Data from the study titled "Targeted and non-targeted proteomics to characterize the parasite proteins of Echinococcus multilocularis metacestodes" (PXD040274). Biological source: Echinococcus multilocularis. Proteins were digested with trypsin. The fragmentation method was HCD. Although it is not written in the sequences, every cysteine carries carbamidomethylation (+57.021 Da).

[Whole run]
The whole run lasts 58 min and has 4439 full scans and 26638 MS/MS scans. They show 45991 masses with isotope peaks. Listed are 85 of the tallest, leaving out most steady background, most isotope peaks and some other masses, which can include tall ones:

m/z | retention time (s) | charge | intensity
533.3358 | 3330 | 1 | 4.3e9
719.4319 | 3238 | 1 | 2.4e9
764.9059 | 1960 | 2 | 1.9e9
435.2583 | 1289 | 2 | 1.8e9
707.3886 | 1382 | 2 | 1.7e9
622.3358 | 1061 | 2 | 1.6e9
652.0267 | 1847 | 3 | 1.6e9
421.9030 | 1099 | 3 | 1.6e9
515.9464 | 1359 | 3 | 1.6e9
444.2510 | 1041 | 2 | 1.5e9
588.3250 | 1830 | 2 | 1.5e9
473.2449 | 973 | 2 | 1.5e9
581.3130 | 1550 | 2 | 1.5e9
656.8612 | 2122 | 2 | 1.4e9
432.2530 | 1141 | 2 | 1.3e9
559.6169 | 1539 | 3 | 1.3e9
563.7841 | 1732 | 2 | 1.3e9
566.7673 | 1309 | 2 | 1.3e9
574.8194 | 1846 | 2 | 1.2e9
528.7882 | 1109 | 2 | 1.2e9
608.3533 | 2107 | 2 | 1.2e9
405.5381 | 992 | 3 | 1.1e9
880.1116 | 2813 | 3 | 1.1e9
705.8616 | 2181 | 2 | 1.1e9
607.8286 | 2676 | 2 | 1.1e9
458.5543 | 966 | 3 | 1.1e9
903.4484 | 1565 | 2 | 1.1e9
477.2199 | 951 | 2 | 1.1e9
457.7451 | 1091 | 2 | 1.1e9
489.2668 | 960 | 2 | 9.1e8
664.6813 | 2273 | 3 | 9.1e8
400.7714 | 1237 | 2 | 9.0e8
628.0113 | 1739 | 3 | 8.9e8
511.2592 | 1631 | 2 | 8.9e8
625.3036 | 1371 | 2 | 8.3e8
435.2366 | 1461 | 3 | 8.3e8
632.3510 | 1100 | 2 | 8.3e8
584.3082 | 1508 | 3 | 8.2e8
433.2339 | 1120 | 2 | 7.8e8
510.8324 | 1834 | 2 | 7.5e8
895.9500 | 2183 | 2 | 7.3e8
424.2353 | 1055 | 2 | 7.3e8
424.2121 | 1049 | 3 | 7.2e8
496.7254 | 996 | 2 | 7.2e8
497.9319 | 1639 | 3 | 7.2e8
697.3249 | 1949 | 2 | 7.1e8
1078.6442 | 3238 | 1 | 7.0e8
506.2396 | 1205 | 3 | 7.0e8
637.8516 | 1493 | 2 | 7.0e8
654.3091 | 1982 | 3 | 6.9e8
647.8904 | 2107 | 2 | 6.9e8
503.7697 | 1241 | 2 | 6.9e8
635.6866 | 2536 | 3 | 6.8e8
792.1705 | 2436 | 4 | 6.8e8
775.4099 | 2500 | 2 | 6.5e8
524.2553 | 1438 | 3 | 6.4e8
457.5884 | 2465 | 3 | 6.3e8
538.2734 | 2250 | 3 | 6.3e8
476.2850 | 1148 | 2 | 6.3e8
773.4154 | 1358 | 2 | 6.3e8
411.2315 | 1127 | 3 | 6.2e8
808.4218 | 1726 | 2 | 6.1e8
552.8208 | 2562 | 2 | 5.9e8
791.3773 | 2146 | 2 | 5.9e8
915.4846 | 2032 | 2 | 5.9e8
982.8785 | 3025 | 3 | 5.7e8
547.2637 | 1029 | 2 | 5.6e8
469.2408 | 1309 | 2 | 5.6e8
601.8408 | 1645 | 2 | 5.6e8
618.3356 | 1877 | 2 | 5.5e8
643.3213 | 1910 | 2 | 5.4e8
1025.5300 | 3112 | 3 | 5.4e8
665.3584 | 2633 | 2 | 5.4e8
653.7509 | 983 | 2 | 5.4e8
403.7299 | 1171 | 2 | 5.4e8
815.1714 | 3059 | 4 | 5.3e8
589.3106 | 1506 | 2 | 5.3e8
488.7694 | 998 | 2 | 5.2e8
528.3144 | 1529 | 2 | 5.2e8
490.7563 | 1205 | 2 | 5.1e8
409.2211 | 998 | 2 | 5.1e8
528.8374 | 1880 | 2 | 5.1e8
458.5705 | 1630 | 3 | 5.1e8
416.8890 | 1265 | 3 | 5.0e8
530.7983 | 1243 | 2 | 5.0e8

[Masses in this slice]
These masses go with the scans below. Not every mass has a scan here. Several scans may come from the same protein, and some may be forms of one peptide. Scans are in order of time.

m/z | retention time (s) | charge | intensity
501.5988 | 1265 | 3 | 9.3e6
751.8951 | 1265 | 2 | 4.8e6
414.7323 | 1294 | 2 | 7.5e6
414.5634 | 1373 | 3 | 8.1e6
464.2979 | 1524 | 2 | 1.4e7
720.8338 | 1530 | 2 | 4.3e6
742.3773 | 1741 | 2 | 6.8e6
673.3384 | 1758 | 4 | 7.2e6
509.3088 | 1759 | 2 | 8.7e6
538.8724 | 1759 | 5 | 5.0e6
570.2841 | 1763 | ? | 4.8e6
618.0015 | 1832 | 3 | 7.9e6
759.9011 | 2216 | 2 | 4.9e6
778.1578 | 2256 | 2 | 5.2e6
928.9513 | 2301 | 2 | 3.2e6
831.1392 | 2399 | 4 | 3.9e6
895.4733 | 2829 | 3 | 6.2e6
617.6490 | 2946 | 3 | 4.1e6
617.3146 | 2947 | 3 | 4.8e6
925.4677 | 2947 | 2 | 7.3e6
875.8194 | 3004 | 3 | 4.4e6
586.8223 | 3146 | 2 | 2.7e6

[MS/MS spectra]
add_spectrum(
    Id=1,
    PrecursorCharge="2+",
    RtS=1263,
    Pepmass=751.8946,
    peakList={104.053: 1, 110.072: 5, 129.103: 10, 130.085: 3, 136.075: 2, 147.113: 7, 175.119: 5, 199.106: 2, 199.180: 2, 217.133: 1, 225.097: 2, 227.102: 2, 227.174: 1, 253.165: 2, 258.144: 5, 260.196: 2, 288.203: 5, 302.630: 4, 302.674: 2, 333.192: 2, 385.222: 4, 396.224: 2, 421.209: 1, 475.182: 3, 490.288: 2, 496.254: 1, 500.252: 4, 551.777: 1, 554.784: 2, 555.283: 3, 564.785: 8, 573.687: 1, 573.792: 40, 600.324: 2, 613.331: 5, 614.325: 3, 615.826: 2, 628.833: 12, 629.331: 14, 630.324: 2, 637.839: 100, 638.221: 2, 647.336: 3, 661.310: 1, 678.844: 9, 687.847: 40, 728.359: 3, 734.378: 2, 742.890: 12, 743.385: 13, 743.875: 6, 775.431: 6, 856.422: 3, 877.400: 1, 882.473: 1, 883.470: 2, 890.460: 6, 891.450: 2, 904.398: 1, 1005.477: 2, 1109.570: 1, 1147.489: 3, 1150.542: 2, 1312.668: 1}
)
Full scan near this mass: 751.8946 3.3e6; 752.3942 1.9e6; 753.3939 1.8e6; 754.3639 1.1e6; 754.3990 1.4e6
Possible identities:
1) LDLRDDRETLEK (0.99)
Protein: Ras C3 botulinum toxin substrate 2 (EmuJ_000261400, A0A087W277)
Peaks accounted for: 147.113 = y1, 490.288 = y4, 775.431 = y6, 890.460 = y7, 637.839 = y10^2, 613.331 = b5, 728.359 = b6, 614.325 = b10^2, 678.844 = b11^2, 129.103 = y1-18, 130.085 = y1-17, 258.144 = y2-18, 628.833 = y10-18^2, 629.331 = y10-17^2, 742.890 = p-18^2, 743.385 = p-17^2, 385.222 = DLR internal

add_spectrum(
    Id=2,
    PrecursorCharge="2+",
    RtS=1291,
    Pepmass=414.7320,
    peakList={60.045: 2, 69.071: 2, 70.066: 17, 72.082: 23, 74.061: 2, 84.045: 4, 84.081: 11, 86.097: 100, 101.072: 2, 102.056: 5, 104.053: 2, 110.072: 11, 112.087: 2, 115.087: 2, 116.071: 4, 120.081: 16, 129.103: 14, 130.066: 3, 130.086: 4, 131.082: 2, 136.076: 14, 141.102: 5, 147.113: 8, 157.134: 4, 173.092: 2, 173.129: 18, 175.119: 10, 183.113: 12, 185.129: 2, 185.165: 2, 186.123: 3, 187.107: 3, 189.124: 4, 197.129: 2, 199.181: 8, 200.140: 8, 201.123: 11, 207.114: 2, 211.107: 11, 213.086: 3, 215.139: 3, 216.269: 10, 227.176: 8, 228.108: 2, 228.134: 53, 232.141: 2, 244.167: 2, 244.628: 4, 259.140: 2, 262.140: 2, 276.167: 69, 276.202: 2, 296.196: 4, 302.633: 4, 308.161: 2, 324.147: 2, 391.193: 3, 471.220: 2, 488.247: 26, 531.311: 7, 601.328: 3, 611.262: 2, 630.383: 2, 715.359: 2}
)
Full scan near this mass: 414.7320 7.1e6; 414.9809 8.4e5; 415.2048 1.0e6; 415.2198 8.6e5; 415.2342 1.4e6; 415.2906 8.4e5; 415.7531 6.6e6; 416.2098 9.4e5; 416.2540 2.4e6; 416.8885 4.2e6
Possible identities:
1) LNIPDTR (0.99)
Protein: Heterogeneous nuclear ribonucleoprotein k (EmuJ_000316300, A0A068Y224)
Peaks accounted for: 175.119 = y1, 276.167 = y2, 391.193 = y3, 488.247 = y4, 244.628 = y4^2, 601.328 = y5, 228.134 = b2, 259.140 = y2-17, 471.220 = y4-17, 211.107 = b2-17, 200.140 = a2, 213.086 = PD internal, 70.066 = immonium P, 74.061 = immonium T, 86.097 = immonium L/I, 112.087 = immonium R-17

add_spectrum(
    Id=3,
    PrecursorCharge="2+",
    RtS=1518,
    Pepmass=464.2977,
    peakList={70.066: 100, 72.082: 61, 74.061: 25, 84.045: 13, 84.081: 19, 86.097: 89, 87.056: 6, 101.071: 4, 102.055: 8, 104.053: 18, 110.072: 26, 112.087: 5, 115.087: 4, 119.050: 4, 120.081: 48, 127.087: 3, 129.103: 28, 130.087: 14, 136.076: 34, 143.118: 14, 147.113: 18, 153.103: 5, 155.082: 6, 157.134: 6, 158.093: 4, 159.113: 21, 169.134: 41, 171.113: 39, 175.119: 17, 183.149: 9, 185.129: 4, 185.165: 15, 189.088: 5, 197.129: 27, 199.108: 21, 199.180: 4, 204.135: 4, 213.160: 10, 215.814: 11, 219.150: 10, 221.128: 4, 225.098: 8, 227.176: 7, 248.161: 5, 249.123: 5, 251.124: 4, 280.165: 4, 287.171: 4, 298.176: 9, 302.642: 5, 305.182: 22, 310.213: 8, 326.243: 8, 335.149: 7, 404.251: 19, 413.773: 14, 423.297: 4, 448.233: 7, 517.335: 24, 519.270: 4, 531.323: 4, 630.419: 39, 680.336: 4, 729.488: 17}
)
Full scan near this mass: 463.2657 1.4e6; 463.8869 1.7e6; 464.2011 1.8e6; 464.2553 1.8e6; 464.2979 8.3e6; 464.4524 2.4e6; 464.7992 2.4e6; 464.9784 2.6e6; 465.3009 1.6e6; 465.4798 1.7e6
Possible identities:
1) TPVILVGTK (0.99)
Protein: Ras C3 botulinum toxin substrate 2 (EmuJ_000261400, A0A087W277)
Peaks accounted for: 147.113 = y1, 248.161 = y2, 305.182 = y3, 404.251 = y4, 517.335 = y5, 630.419 = y6, 729.488 = y7, 413.773 = y8^2, 199.108 = b2, 298.176 = b3, 129.103 = y1-18, 130.087 = y1-17, 287.171 = y3-18, 280.165 = b3-18, 74.061 = a1, 171.113 = a2, 169.134 = PV-28 internal, 185.165 = VI-28 internal, 197.129 = PV internal, 199.180 = IL-28 internal, 213.160 = VI internal, 227.176 = IL internal, 310.213 = PVI internal, 326.243 = VIL internal, 423.297 = PVIL internal, 70.066 = immonium P, 72.082 = immonium V, 84.081 = immonium K-17, 86.097 = immonium L/I

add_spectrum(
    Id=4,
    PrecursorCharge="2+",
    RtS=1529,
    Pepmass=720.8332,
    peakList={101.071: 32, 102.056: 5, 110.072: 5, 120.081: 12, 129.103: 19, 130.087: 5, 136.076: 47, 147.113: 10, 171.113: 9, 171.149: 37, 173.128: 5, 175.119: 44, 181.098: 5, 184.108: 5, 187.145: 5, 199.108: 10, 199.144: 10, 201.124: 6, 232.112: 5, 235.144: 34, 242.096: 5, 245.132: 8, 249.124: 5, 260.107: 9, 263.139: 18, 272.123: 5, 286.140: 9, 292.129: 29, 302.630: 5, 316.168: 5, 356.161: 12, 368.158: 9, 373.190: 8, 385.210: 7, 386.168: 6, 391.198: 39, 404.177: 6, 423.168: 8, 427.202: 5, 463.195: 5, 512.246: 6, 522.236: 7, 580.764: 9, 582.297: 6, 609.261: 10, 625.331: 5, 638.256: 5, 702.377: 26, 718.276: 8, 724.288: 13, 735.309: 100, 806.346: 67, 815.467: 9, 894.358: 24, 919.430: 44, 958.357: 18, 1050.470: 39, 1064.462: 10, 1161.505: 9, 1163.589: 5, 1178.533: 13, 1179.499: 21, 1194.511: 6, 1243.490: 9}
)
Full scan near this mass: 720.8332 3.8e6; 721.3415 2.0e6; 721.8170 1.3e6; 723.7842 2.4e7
Possible identities:
1) VYQMLAPCSTDR (0.99)
Protein: Heterogeneous nuclear ribonucleoprotein k (EmuJ_000316300, A0A068Y224)
Peaks accounted for: 175.119 = y1, 638.256 = y5, 735.309 = y6, 368.158 = y6^2, 806.346 = y7, 919.430 = y8, 1178.533 = y10, 263.139 = b2, 391.198 = b3, 522.236 = b4, 1050.470 = b9, 718.276 = y6-17, 1161.505 = y10-17, 580.764 = y10-18^2, 245.132 = b2-18, 373.190 = b3-18, 235.144 = a2, 232.112 = QM-28 internal, 260.107 = QM internal, 292.129 = YQ internal, 316.168 = MLA internal, 423.168 = YQM internal, 101.071 = immonium Q, 136.076 = immonium Y

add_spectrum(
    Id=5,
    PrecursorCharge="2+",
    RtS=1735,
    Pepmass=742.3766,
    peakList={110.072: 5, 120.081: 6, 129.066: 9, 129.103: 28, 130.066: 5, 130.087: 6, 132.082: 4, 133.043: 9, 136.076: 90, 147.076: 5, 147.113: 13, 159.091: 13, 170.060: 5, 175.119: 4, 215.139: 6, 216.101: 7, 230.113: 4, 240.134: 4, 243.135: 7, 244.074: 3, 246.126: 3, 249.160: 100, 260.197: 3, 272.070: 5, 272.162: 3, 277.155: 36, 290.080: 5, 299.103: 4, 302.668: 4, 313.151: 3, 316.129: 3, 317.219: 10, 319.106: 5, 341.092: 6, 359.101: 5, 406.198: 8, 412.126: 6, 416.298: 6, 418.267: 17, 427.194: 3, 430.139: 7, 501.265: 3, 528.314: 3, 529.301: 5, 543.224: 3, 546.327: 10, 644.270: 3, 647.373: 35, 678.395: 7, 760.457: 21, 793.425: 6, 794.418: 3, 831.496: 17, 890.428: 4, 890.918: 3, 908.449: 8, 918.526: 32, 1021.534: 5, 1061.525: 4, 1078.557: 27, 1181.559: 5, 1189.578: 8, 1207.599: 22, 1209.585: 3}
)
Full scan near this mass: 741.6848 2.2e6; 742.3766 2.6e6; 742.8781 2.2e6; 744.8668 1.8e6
Possible identities:
1) YLECSALTQTGLK (0.99)
Protein: Ras C3 botulinum toxin substrate 2 (EmuJ_000261400, A0A087W277)
Peaks accounted for: 147.113 = y1, 260.197 = y2, 317.219 = y3, 418.267 = y4, 546.327 = y5, 647.373 = y6, 760.457 = y7, 831.496 = y8, 918.526 = y9, 1078.557 = y10, 1207.599 = y11, 277.155 = b2, 406.198 = b3, 129.103 = y1-18, 130.087 = y1-17, 528.314 = y5-18, 529.301 = y5-17, 1061.525 = y10-17, 1189.578 = y11-18, 249.160 = a2, 215.139 = LT internal, 230.113 = TQ internal, 243.135 = LE internal, 272.070 = EC-18 internal, 272.162 = SAL internal, 290.080 = EC internal, 319.106 = CSA internal, 133.043 = immonium C(cam), 136.076 = immonium Y

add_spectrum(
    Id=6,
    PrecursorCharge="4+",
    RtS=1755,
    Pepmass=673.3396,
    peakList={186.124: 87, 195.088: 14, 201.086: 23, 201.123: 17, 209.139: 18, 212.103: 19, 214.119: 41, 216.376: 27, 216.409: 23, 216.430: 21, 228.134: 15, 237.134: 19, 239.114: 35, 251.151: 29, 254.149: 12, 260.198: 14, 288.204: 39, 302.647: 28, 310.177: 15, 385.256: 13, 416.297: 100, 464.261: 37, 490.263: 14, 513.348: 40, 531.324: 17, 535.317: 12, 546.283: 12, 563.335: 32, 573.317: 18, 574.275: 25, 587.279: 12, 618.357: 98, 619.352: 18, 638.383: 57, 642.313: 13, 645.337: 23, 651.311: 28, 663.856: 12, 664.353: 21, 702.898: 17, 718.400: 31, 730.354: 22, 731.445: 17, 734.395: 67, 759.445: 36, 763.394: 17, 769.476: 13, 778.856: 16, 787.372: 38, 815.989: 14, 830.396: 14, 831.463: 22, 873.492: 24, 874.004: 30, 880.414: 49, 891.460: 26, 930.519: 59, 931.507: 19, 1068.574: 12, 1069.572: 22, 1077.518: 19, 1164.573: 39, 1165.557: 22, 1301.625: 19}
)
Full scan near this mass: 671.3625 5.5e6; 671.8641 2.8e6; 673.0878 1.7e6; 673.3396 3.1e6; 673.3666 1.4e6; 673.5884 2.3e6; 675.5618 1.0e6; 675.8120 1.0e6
Possible identities:
1) NVIHVNGPVWNSAHSADCISDLRK with an M+1 precursor (0.99)
Protein: H2A histone family member Y (EmuJ_000688200, A0A068YAX9)
Peaks accounted for: 416.297 = y3, 531.324 = y4, 618.357 = y5, 731.445 = y6, 891.460 = y7, 1077.518 = y9, 1164.573 = y10, 1301.625 = y11, 651.311 = y11^2, 730.354 = y13^2, 787.372 = y14^2, 880.414 = y15^2, 587.279 = y15^3, 214.119 = b2, 464.261 = b4, 563.335 = b5, 734.395 = b7, 831.463 = b8, 930.519 = b9, 763.394 = b14^2, 574.275 = y10-17^2, 642.313 = y11-18^2, 778.856 = y14-17^2, 310.177 = b3-17, 186.124 = a2, 201.123 = IS internal, 209.139 = HV-28 internal, 237.134 = HV internal, 251.151 = IH internal, 254.149 = GPV internal

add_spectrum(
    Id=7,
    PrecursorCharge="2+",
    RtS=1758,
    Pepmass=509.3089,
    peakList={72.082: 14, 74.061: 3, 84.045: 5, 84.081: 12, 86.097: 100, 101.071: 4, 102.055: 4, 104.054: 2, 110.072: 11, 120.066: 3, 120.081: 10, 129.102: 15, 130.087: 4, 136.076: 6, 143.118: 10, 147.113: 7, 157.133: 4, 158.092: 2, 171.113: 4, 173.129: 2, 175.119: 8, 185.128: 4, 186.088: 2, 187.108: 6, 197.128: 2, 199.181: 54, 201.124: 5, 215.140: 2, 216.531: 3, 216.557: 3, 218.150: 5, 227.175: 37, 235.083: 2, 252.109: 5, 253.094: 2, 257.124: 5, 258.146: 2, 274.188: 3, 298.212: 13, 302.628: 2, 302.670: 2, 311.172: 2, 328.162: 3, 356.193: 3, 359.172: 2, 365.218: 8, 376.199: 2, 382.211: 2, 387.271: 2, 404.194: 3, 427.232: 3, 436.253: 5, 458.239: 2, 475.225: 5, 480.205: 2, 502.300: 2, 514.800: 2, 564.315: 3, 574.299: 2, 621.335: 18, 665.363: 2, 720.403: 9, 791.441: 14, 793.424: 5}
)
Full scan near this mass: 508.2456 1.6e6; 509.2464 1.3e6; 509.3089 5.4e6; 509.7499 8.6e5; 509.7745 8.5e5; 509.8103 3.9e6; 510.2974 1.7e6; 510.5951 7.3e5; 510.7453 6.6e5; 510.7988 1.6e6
Possible identities:
1) LLAVGGAAFAK (0.99)
Protein: H2A histone family member Y (EmuJ_000688200, A0A068YAX9)
Peaks accounted for: 147.113 = y1, 218.150 = y2, 365.218 = y3, 436.253 = y4, 564.315 = y6, 621.335 = y7, 311.172 = y7^2, 720.403 = y8, 791.441 = y9, 227.175 = b2, 298.212 = b3, 129.102 = y1-18, 130.087 = y1-17, 201.124 = y2-17, 199.181 = a2, 143.118 = AV-28 internal, 157.133 = LA-28 internal, 171.113 = AV internal, 185.128 = LA internal, 186.088 = GGA internal, 257.124 = GGAA internal, 72.082 = immonium V, 84.081 = immonium K-17, 86.097 = immonium L/I, 120.081 = immonium F
Probably co-isolated: LLQYDIVR [z=2] - 175.119 = y1, 274.188 = y2, 387.271 = y3, 502.300 = y4, 665.363 = y5, 793.424 = y6

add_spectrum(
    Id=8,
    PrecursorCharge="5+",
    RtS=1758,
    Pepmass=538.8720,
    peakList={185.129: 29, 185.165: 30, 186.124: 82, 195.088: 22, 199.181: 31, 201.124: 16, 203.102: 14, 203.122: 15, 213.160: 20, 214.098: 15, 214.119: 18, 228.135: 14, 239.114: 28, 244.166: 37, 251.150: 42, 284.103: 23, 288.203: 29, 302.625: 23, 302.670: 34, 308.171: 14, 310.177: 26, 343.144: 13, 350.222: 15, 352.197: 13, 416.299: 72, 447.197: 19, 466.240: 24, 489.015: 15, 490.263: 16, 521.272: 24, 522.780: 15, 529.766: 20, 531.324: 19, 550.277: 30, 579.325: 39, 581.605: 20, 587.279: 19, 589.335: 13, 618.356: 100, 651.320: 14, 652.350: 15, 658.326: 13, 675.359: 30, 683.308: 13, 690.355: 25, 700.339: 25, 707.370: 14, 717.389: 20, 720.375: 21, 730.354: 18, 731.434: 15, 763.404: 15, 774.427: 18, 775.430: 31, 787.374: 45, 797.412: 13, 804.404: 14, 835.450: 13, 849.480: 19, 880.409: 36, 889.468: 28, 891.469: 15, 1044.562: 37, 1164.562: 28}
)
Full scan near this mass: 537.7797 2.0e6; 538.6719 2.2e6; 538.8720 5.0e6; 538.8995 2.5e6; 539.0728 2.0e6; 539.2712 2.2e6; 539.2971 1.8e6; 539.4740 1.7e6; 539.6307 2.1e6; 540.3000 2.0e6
Possible identities:
1) NVIHVNGPVWNSAHSADCISDLRK with an M+1 precursor (0.85)
Protein: H2A histone family member Y (EmuJ_000688200, A0A068YAX9)
Peaks accounted for: 416.299 = y3, 531.324 = y4, 618.356 = y5, 731.434 = y6, 891.469 = y7, 1164.562 = y10, 651.320 = y11^2, 730.354 = y13^2, 787.374 = y14^2, 880.409 = y15^2, 587.279 = y15^3, 214.119 = b2, 310.177 = b3-17, 186.124 = a2

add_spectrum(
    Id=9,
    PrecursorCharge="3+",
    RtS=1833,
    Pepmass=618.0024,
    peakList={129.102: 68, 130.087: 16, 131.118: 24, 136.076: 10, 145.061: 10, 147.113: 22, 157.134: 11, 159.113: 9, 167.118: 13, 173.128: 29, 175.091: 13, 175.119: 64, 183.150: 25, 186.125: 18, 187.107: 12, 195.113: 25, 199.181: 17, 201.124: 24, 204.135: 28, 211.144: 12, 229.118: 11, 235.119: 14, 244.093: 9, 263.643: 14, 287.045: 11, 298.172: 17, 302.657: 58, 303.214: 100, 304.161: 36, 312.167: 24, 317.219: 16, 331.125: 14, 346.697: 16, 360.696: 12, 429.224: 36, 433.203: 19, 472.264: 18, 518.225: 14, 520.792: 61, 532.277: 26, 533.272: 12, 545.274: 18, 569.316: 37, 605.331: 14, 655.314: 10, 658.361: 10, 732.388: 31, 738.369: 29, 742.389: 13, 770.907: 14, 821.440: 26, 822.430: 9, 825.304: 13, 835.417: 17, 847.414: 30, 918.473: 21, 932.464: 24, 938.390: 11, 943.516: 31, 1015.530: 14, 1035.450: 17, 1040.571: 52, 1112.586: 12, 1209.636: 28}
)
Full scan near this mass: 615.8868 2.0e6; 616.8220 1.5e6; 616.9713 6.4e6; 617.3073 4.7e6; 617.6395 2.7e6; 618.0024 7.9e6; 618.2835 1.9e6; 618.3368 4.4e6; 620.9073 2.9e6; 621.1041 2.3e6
Possible identities:
1) GGVPPPHPPPPPAMYLAR with an M+1 precursor (0.75)
Protein: Heterogeneous nuclear ribonucleoprotein k (EmuJ_000316300, A0A068Y224), if the peptide is right
Peaks accounted for: 175.119 = y1, 821.440 = y7, 918.473 = y8, 1015.530 = y9, 1112.586 = y10, 1209.636 = y11, 605.331 = y11^2, 770.907 = y14^2, 186.125 = a3, 136.076 = immonium Y

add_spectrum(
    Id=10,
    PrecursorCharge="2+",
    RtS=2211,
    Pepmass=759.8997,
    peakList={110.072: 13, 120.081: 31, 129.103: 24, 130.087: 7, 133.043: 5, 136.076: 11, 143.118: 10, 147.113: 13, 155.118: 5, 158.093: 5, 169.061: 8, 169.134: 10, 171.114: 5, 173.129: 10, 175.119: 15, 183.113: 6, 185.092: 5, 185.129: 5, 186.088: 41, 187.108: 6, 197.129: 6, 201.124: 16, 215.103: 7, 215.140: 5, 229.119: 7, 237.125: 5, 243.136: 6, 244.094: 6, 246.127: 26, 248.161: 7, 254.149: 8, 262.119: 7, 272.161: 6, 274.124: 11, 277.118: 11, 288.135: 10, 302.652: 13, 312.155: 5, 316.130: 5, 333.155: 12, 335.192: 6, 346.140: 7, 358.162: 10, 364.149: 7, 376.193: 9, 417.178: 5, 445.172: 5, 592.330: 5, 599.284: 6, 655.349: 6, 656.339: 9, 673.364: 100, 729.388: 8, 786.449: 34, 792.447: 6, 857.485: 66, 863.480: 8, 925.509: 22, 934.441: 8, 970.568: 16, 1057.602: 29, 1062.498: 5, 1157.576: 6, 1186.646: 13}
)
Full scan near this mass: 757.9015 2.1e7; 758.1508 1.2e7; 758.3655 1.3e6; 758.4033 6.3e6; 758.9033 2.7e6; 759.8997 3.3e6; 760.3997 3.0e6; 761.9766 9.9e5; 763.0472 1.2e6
Possible identities:
1) ANFESIALPSIGSGR (0.99)
Protein: H2A histone family member Y (EmuJ_000688200, A0A068YAX9)
Peaks accounted for: 175.119 = y1, 376.193 = y4, 673.364 = y7, 786.449 = y8, 857.485 = y9, 970.568 = y10, 1057.602 = y11, 1186.646 = y12, 186.088 = b2, 333.155 = b3, 655.349 = y7-18, 656.339 = y7-17, 169.061 = b2-17, 316.130 = b3-17, 445.172 = b4-17, 158.093 = a2, 143.118 = IG-28 internal, 171.114 = IG internal, 173.129 = SI-28 internal, 183.113 = SI-18 internal, 185.092 = PS internal, 185.129 = IA internal, 201.124 = SI internal, 254.149 = SIA-18 internal, 262.119 = NF internal, 272.161 = SIA internal, 277.118 = FE internal, 346.140 = FES-18 internal, 364.149 = FES internal, 120.081 = immonium F

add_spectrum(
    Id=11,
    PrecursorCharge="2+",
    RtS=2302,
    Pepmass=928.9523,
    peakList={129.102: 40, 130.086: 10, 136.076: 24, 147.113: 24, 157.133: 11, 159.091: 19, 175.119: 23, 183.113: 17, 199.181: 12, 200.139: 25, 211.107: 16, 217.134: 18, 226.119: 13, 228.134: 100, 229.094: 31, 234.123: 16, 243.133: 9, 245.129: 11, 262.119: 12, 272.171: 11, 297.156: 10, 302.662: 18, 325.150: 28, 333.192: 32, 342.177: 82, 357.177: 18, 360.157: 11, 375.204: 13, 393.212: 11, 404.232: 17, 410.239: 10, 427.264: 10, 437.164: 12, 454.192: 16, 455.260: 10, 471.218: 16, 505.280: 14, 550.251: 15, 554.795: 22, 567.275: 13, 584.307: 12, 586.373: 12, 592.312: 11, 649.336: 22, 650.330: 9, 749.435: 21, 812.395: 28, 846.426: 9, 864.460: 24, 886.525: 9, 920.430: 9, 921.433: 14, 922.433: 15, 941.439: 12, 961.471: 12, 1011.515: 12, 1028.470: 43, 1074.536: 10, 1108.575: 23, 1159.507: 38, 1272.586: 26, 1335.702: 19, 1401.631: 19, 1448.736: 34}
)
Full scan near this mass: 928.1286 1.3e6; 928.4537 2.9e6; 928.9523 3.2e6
Possible identities: no reliable match

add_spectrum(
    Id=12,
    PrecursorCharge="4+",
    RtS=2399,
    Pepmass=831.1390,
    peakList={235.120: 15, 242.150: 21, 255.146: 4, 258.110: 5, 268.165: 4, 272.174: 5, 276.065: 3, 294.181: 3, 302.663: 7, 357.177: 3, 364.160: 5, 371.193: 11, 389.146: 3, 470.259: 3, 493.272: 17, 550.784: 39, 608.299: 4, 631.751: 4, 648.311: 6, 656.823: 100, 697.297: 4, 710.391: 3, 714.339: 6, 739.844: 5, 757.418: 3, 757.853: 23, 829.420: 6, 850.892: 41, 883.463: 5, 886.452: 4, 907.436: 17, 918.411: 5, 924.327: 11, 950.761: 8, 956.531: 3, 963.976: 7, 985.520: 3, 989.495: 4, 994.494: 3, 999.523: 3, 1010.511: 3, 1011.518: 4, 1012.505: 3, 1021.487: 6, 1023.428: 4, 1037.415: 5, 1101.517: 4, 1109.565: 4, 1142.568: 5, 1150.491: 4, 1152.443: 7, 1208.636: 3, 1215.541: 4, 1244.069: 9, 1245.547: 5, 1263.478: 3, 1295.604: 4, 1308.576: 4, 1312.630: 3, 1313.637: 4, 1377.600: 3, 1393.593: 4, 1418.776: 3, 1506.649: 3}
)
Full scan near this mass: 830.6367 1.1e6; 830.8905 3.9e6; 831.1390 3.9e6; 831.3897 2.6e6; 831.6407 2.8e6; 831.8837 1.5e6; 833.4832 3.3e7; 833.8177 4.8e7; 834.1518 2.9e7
Possible identities: no confident match

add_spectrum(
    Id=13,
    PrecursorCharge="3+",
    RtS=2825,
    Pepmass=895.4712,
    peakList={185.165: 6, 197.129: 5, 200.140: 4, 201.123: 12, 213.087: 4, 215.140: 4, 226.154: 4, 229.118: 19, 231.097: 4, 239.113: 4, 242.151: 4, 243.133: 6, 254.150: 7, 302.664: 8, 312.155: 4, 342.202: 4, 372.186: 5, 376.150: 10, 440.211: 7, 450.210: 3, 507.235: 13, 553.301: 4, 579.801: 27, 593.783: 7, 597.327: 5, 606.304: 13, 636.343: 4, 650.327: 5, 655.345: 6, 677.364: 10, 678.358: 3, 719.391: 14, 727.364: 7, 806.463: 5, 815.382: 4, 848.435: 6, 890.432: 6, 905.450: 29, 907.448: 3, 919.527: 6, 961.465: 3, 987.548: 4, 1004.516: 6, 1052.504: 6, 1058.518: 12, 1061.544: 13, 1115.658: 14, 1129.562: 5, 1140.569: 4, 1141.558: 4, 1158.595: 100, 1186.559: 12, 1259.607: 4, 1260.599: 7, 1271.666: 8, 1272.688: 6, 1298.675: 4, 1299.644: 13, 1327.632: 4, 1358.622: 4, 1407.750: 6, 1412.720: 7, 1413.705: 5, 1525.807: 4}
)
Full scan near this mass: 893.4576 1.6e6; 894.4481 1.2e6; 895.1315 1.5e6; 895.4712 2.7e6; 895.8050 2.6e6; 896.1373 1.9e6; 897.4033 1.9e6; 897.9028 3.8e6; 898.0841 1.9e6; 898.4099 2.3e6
Possible identities: none found

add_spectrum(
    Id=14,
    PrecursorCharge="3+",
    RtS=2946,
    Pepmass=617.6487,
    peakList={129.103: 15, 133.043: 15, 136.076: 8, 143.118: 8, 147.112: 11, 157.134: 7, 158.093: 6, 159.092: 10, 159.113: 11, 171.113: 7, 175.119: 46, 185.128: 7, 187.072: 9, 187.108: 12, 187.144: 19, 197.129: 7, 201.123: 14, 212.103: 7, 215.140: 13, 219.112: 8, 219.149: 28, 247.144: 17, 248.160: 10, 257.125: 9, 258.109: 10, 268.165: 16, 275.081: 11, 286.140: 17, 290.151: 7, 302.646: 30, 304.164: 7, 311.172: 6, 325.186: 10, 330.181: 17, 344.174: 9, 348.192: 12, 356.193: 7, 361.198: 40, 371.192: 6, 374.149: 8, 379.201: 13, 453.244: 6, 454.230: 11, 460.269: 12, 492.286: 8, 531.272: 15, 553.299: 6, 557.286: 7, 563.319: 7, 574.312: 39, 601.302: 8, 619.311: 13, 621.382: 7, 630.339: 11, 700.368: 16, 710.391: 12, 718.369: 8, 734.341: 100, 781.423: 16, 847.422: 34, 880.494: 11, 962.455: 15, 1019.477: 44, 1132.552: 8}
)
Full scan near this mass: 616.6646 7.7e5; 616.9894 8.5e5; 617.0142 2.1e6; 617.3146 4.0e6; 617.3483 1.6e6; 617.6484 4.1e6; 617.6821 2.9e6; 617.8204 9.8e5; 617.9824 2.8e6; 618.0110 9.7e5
Possible identities:
1) VFTIEGALGDICNVWR with an M+1 precursor (0.99)
Protein: Heterogeneous nuclear ribonucleoprotein k (EmuJ_000316300, A0A068Y224)
Peaks accounted for: 175.119 = y1, 361.198 = y2, 460.269 = y3, 574.312 = y4, 734.341 = y5, 847.422 = y6, 962.455 = y7, 1019.477 = y8, 1132.552 = y9, 247.144 = b2, 348.192 = b3, 718.369 = b7, 158.093 = y1-17, 344.174 = y2-17, 557.286 = y4-17, 330.181 = b3-18, 700.368 = b7-18, 219.149 = a2, 143.118 = LG-28 internal, 157.134 = AL-28 internal, 171.113 = LG internal, 185.128 = AL internal, 187.072 = EG internal, 187.144 = TI-28 internal, 197.129 = TI-18 internal, 215.140 = TI internal, 258.109 = EGA internal, 275.081 = CN internal, 286.140 = LGD internal, 371.192 = IEGA internal, 374.149 = CNV internal, 133.043 = immonium C(cam), 159.092 = immonium W

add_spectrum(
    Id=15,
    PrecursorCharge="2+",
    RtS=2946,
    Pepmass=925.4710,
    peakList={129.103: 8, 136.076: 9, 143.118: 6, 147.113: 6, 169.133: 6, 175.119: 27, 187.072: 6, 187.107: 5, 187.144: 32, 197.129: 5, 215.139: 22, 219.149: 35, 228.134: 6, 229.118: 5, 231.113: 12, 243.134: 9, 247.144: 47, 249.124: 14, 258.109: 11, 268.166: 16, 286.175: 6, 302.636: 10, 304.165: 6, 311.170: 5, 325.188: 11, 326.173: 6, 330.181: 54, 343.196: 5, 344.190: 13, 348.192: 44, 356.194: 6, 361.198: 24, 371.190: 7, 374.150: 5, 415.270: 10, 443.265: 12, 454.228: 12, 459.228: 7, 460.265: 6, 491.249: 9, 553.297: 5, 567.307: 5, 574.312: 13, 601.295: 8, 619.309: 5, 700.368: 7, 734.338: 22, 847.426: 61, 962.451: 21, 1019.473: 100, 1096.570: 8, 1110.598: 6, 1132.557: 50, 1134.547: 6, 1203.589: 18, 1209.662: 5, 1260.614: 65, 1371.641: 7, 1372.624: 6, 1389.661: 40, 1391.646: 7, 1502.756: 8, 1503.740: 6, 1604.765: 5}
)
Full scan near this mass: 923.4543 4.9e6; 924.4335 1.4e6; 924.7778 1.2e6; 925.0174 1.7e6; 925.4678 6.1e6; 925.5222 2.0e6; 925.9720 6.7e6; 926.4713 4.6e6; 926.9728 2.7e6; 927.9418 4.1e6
Possible identities:
1) VFTIEGALGDICNVWR (0.99)
Protein: Heterogeneous nuclear ribonucleoprotein k (EmuJ_000316300, A0A068Y224)
Peaks accounted for: 175.119 = y1, 361.198 = y2, 460.265 = y3, 574.312 = y4, 734.338 = y5, 847.426 = y6, 962.451 = y7, 1019.473 = y8, 1132.557 = y9, 1203.589 = y10, 1260.614 = y11, 1389.661 = y12, 247.144 = b2, 348.192 = b3, 1371.641 = y12-18, 1372.624 = y12-17, 330.181 = b3-18, 443.265 = b4-18, 700.368 = b7-18, 219.149 = a2, 187.072 = EG internal, 187.144 = TI-28 internal, 197.129 = TI-18 internal, 215.139 = TI internal, 229.118 = DI internal, 231.113 = FT-18 internal, 243.134 = IE internal, 249.124 = FT internal, 258.109 = EGA internal, 371.190 = IEGA internal, 374.150 = CNV internal, 491.249 = FTIE internal

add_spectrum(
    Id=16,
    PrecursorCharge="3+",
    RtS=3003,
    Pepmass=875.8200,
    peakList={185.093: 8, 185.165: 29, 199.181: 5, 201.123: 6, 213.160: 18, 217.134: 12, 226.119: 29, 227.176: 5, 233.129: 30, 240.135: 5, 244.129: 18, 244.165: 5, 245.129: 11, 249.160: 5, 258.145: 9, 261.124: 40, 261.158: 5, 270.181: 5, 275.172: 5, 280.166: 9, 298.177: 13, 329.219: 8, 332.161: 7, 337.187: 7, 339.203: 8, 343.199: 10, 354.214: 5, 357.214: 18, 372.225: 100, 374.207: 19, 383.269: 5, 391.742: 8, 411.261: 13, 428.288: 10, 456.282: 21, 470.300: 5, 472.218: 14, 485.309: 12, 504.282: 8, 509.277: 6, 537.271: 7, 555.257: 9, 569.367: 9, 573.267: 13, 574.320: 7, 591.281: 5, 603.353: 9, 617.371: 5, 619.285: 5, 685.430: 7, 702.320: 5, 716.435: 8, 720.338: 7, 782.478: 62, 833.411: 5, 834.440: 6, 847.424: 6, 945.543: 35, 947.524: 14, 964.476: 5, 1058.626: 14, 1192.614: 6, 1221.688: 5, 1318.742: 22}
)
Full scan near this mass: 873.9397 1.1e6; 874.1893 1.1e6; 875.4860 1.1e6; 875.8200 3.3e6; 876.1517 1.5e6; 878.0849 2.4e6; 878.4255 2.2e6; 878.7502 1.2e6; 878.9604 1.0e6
Possible identities:
1) VLSGVIFPFSGTTPYIYPSLLPQK with an M+1 precursor (0.99)
Protein: H2A histone family member Y (EmuJ_000688200, A0A068YAX9)
Peaks accounted for: 275.172 = y2, 372.225 = y3, 485.309 = y4, 685.430 = y6, 782.478 = y7, 391.742 = y7^2, 945.543 = y8, 1058.626 = y9, 1221.688 = y10, 1318.742 = y11, 213.160 = b2, 357.214 = b4, 456.282 = b5, 569.367 = b6, 716.435 = b7, 258.145 = y2-17, 354.214 = y3-18, 339.203 = b4-18, 185.165 = a2, 329.219 = a4, 428.288 = a5, 185.093 = PS internal, 199.181 = LL-28 internal, 201.123 = LS internal, 217.134 = FP-28 internal, 226.119 = PQ internal, 227.176 = LL internal, 233.129 = PY-28 internal, 244.129 = SGV internal, 245.129 = FP internal, 261.124 = PY internal, 261.158 = IF internal, 270.181 = GVI internal, 280.166 = PSL-18 internal, 298.177 = PSL internal, 332.161 = PFS internal, 374.207 = PYI internal, 411.261 = PSLL internal, 537.271 = PYIY internal, 591.281 = PFSGTT internal

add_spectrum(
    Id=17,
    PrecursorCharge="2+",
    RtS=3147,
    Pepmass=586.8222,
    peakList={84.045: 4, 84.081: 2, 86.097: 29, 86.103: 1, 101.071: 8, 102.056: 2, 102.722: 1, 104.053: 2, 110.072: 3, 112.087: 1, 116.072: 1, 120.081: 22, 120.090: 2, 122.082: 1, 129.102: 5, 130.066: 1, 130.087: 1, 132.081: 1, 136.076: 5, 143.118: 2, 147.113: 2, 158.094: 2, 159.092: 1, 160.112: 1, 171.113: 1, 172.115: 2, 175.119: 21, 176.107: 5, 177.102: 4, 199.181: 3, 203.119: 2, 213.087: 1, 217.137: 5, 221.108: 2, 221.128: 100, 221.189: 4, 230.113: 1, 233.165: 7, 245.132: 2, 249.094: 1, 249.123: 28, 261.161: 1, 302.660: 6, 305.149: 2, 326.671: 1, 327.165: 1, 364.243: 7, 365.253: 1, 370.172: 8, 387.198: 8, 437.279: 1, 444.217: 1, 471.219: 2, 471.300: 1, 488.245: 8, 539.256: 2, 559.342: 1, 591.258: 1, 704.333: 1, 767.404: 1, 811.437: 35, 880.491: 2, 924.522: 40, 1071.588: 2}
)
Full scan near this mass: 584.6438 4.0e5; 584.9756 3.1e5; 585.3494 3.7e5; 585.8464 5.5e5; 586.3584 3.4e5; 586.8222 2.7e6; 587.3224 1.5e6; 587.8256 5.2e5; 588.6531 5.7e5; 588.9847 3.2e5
Possible identities:
1) TFEQVPAPRK (0.75)
Protein: Dynein heavy chain (EmuJ_000255900, A0A087W1Z8), if the peptide is right
Peaks accounted for: 147.113 = y1, 471.300 = y4, 924.522 = y8, 1071.588 = y9, 249.123 = b2, 129.102 = y1-18, 130.087 = y1-17, 221.128 = a2, 84.045 = immonium E-18, 84.081 = immonium K-17, 101.071 = immonium Q, 102.056 = immonium E, 112.087 = immonium R-17, 120.081 = immonium F

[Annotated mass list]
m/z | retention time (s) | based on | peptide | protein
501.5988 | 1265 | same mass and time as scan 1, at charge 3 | LDLRDDRETLEK | Ras C3 botulinum toxin substrate 2 (A0A087W277)
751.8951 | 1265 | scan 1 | LDLRDDRETLEK | Ras C3 botulinum toxin substrate 2 (A0A087W277)
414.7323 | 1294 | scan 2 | LNIPDTR | Heterogeneous nuclear ribonucleoprotein k (A0A068Y224)
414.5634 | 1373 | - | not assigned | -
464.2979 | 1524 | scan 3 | TPVILVGTK | Ras C3 botulinum toxin substrate 2 (A0A087W277)
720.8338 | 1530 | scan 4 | VYQMLAPCSTDR | Heterogeneous nuclear ribonucleoprotein k (A0A068Y224)
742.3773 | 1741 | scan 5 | YLECSALTQTGLK | Ras C3 botulinum toxin substrate 2 (A0A087W277)
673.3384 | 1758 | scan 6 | NVIHVNGPVWNSAHSADCISDLRK with an M+1 precursor | H2A histone family member Y (A0A068YAX9)
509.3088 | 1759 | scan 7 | LLAVGGAAFAK | H2A histone family member Y (A0A068YAX9)
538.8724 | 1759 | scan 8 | NVIHVNGPVWNSAHSADCISDLRK with an M+1 precursor | H2A histone family member Y (A0A068YAX9)
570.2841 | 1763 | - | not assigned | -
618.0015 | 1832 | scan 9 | GGVPPPHPPPPPAMYLAR with an M+1 precursor (uncertain) | Heterogeneous nuclear ribonucleoprotein k (A0A068Y224), if the peptide is right
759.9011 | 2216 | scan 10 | ANFESIALPSIGSGR | H2A histone family member Y (A0A068YAX9)
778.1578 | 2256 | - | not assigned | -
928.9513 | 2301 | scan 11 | not assigned | -
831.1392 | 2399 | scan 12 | not assigned | -
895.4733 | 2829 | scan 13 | not assigned | -
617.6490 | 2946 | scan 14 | VFTIEGALGDICNVWR with an M+1 precursor | Heterogeneous nuclear ribonucleoprotein k (A0A068Y224)
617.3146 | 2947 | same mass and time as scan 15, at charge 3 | VFTIEGALGDICNVWR | Heterogeneous nuclear ribonucleoprotein k (A0A068Y224)
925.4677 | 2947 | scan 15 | VFTIEGALGDICNVWR | Heterogeneous nuclear ribonucleoprotein k (A0A068Y224)
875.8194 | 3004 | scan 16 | VLSGVIFPFSGTTPYIYPSLLPQK with an M+1 precursor | H2A histone family member Y (A0A068YAX9)
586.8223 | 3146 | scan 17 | TFEQVPAPRK (uncertain) | Dynein heavy chain (A0A087W1Z8), if the peptide is right

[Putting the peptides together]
- Scans 1, 3 and 5: 3 peptides of Ras C3 botulinum toxin substrate 2 (EmuJ_000261400, A0A087W277). These scans cover residues 108-128 and 154-166 of its 191 residues.
- Scans 2, 4, 14 and 15: 3 peptides of Heterogeneous nuclear ribonucleoprotein k (EmuJ_000316300, A0A068Y224). These scans cover residues 58-64, 69-84 and 173-184 of its 543 residues. Scan 9 may belong here too.
- Scans 6, 7, 8, 10 and 16: 4 peptides of H2A histone family member Y (EmuJ_000688200, A0A068YAX9). These scans cover residues 97-120, 183-193, 222-245 and 257-271 of its 322 residues.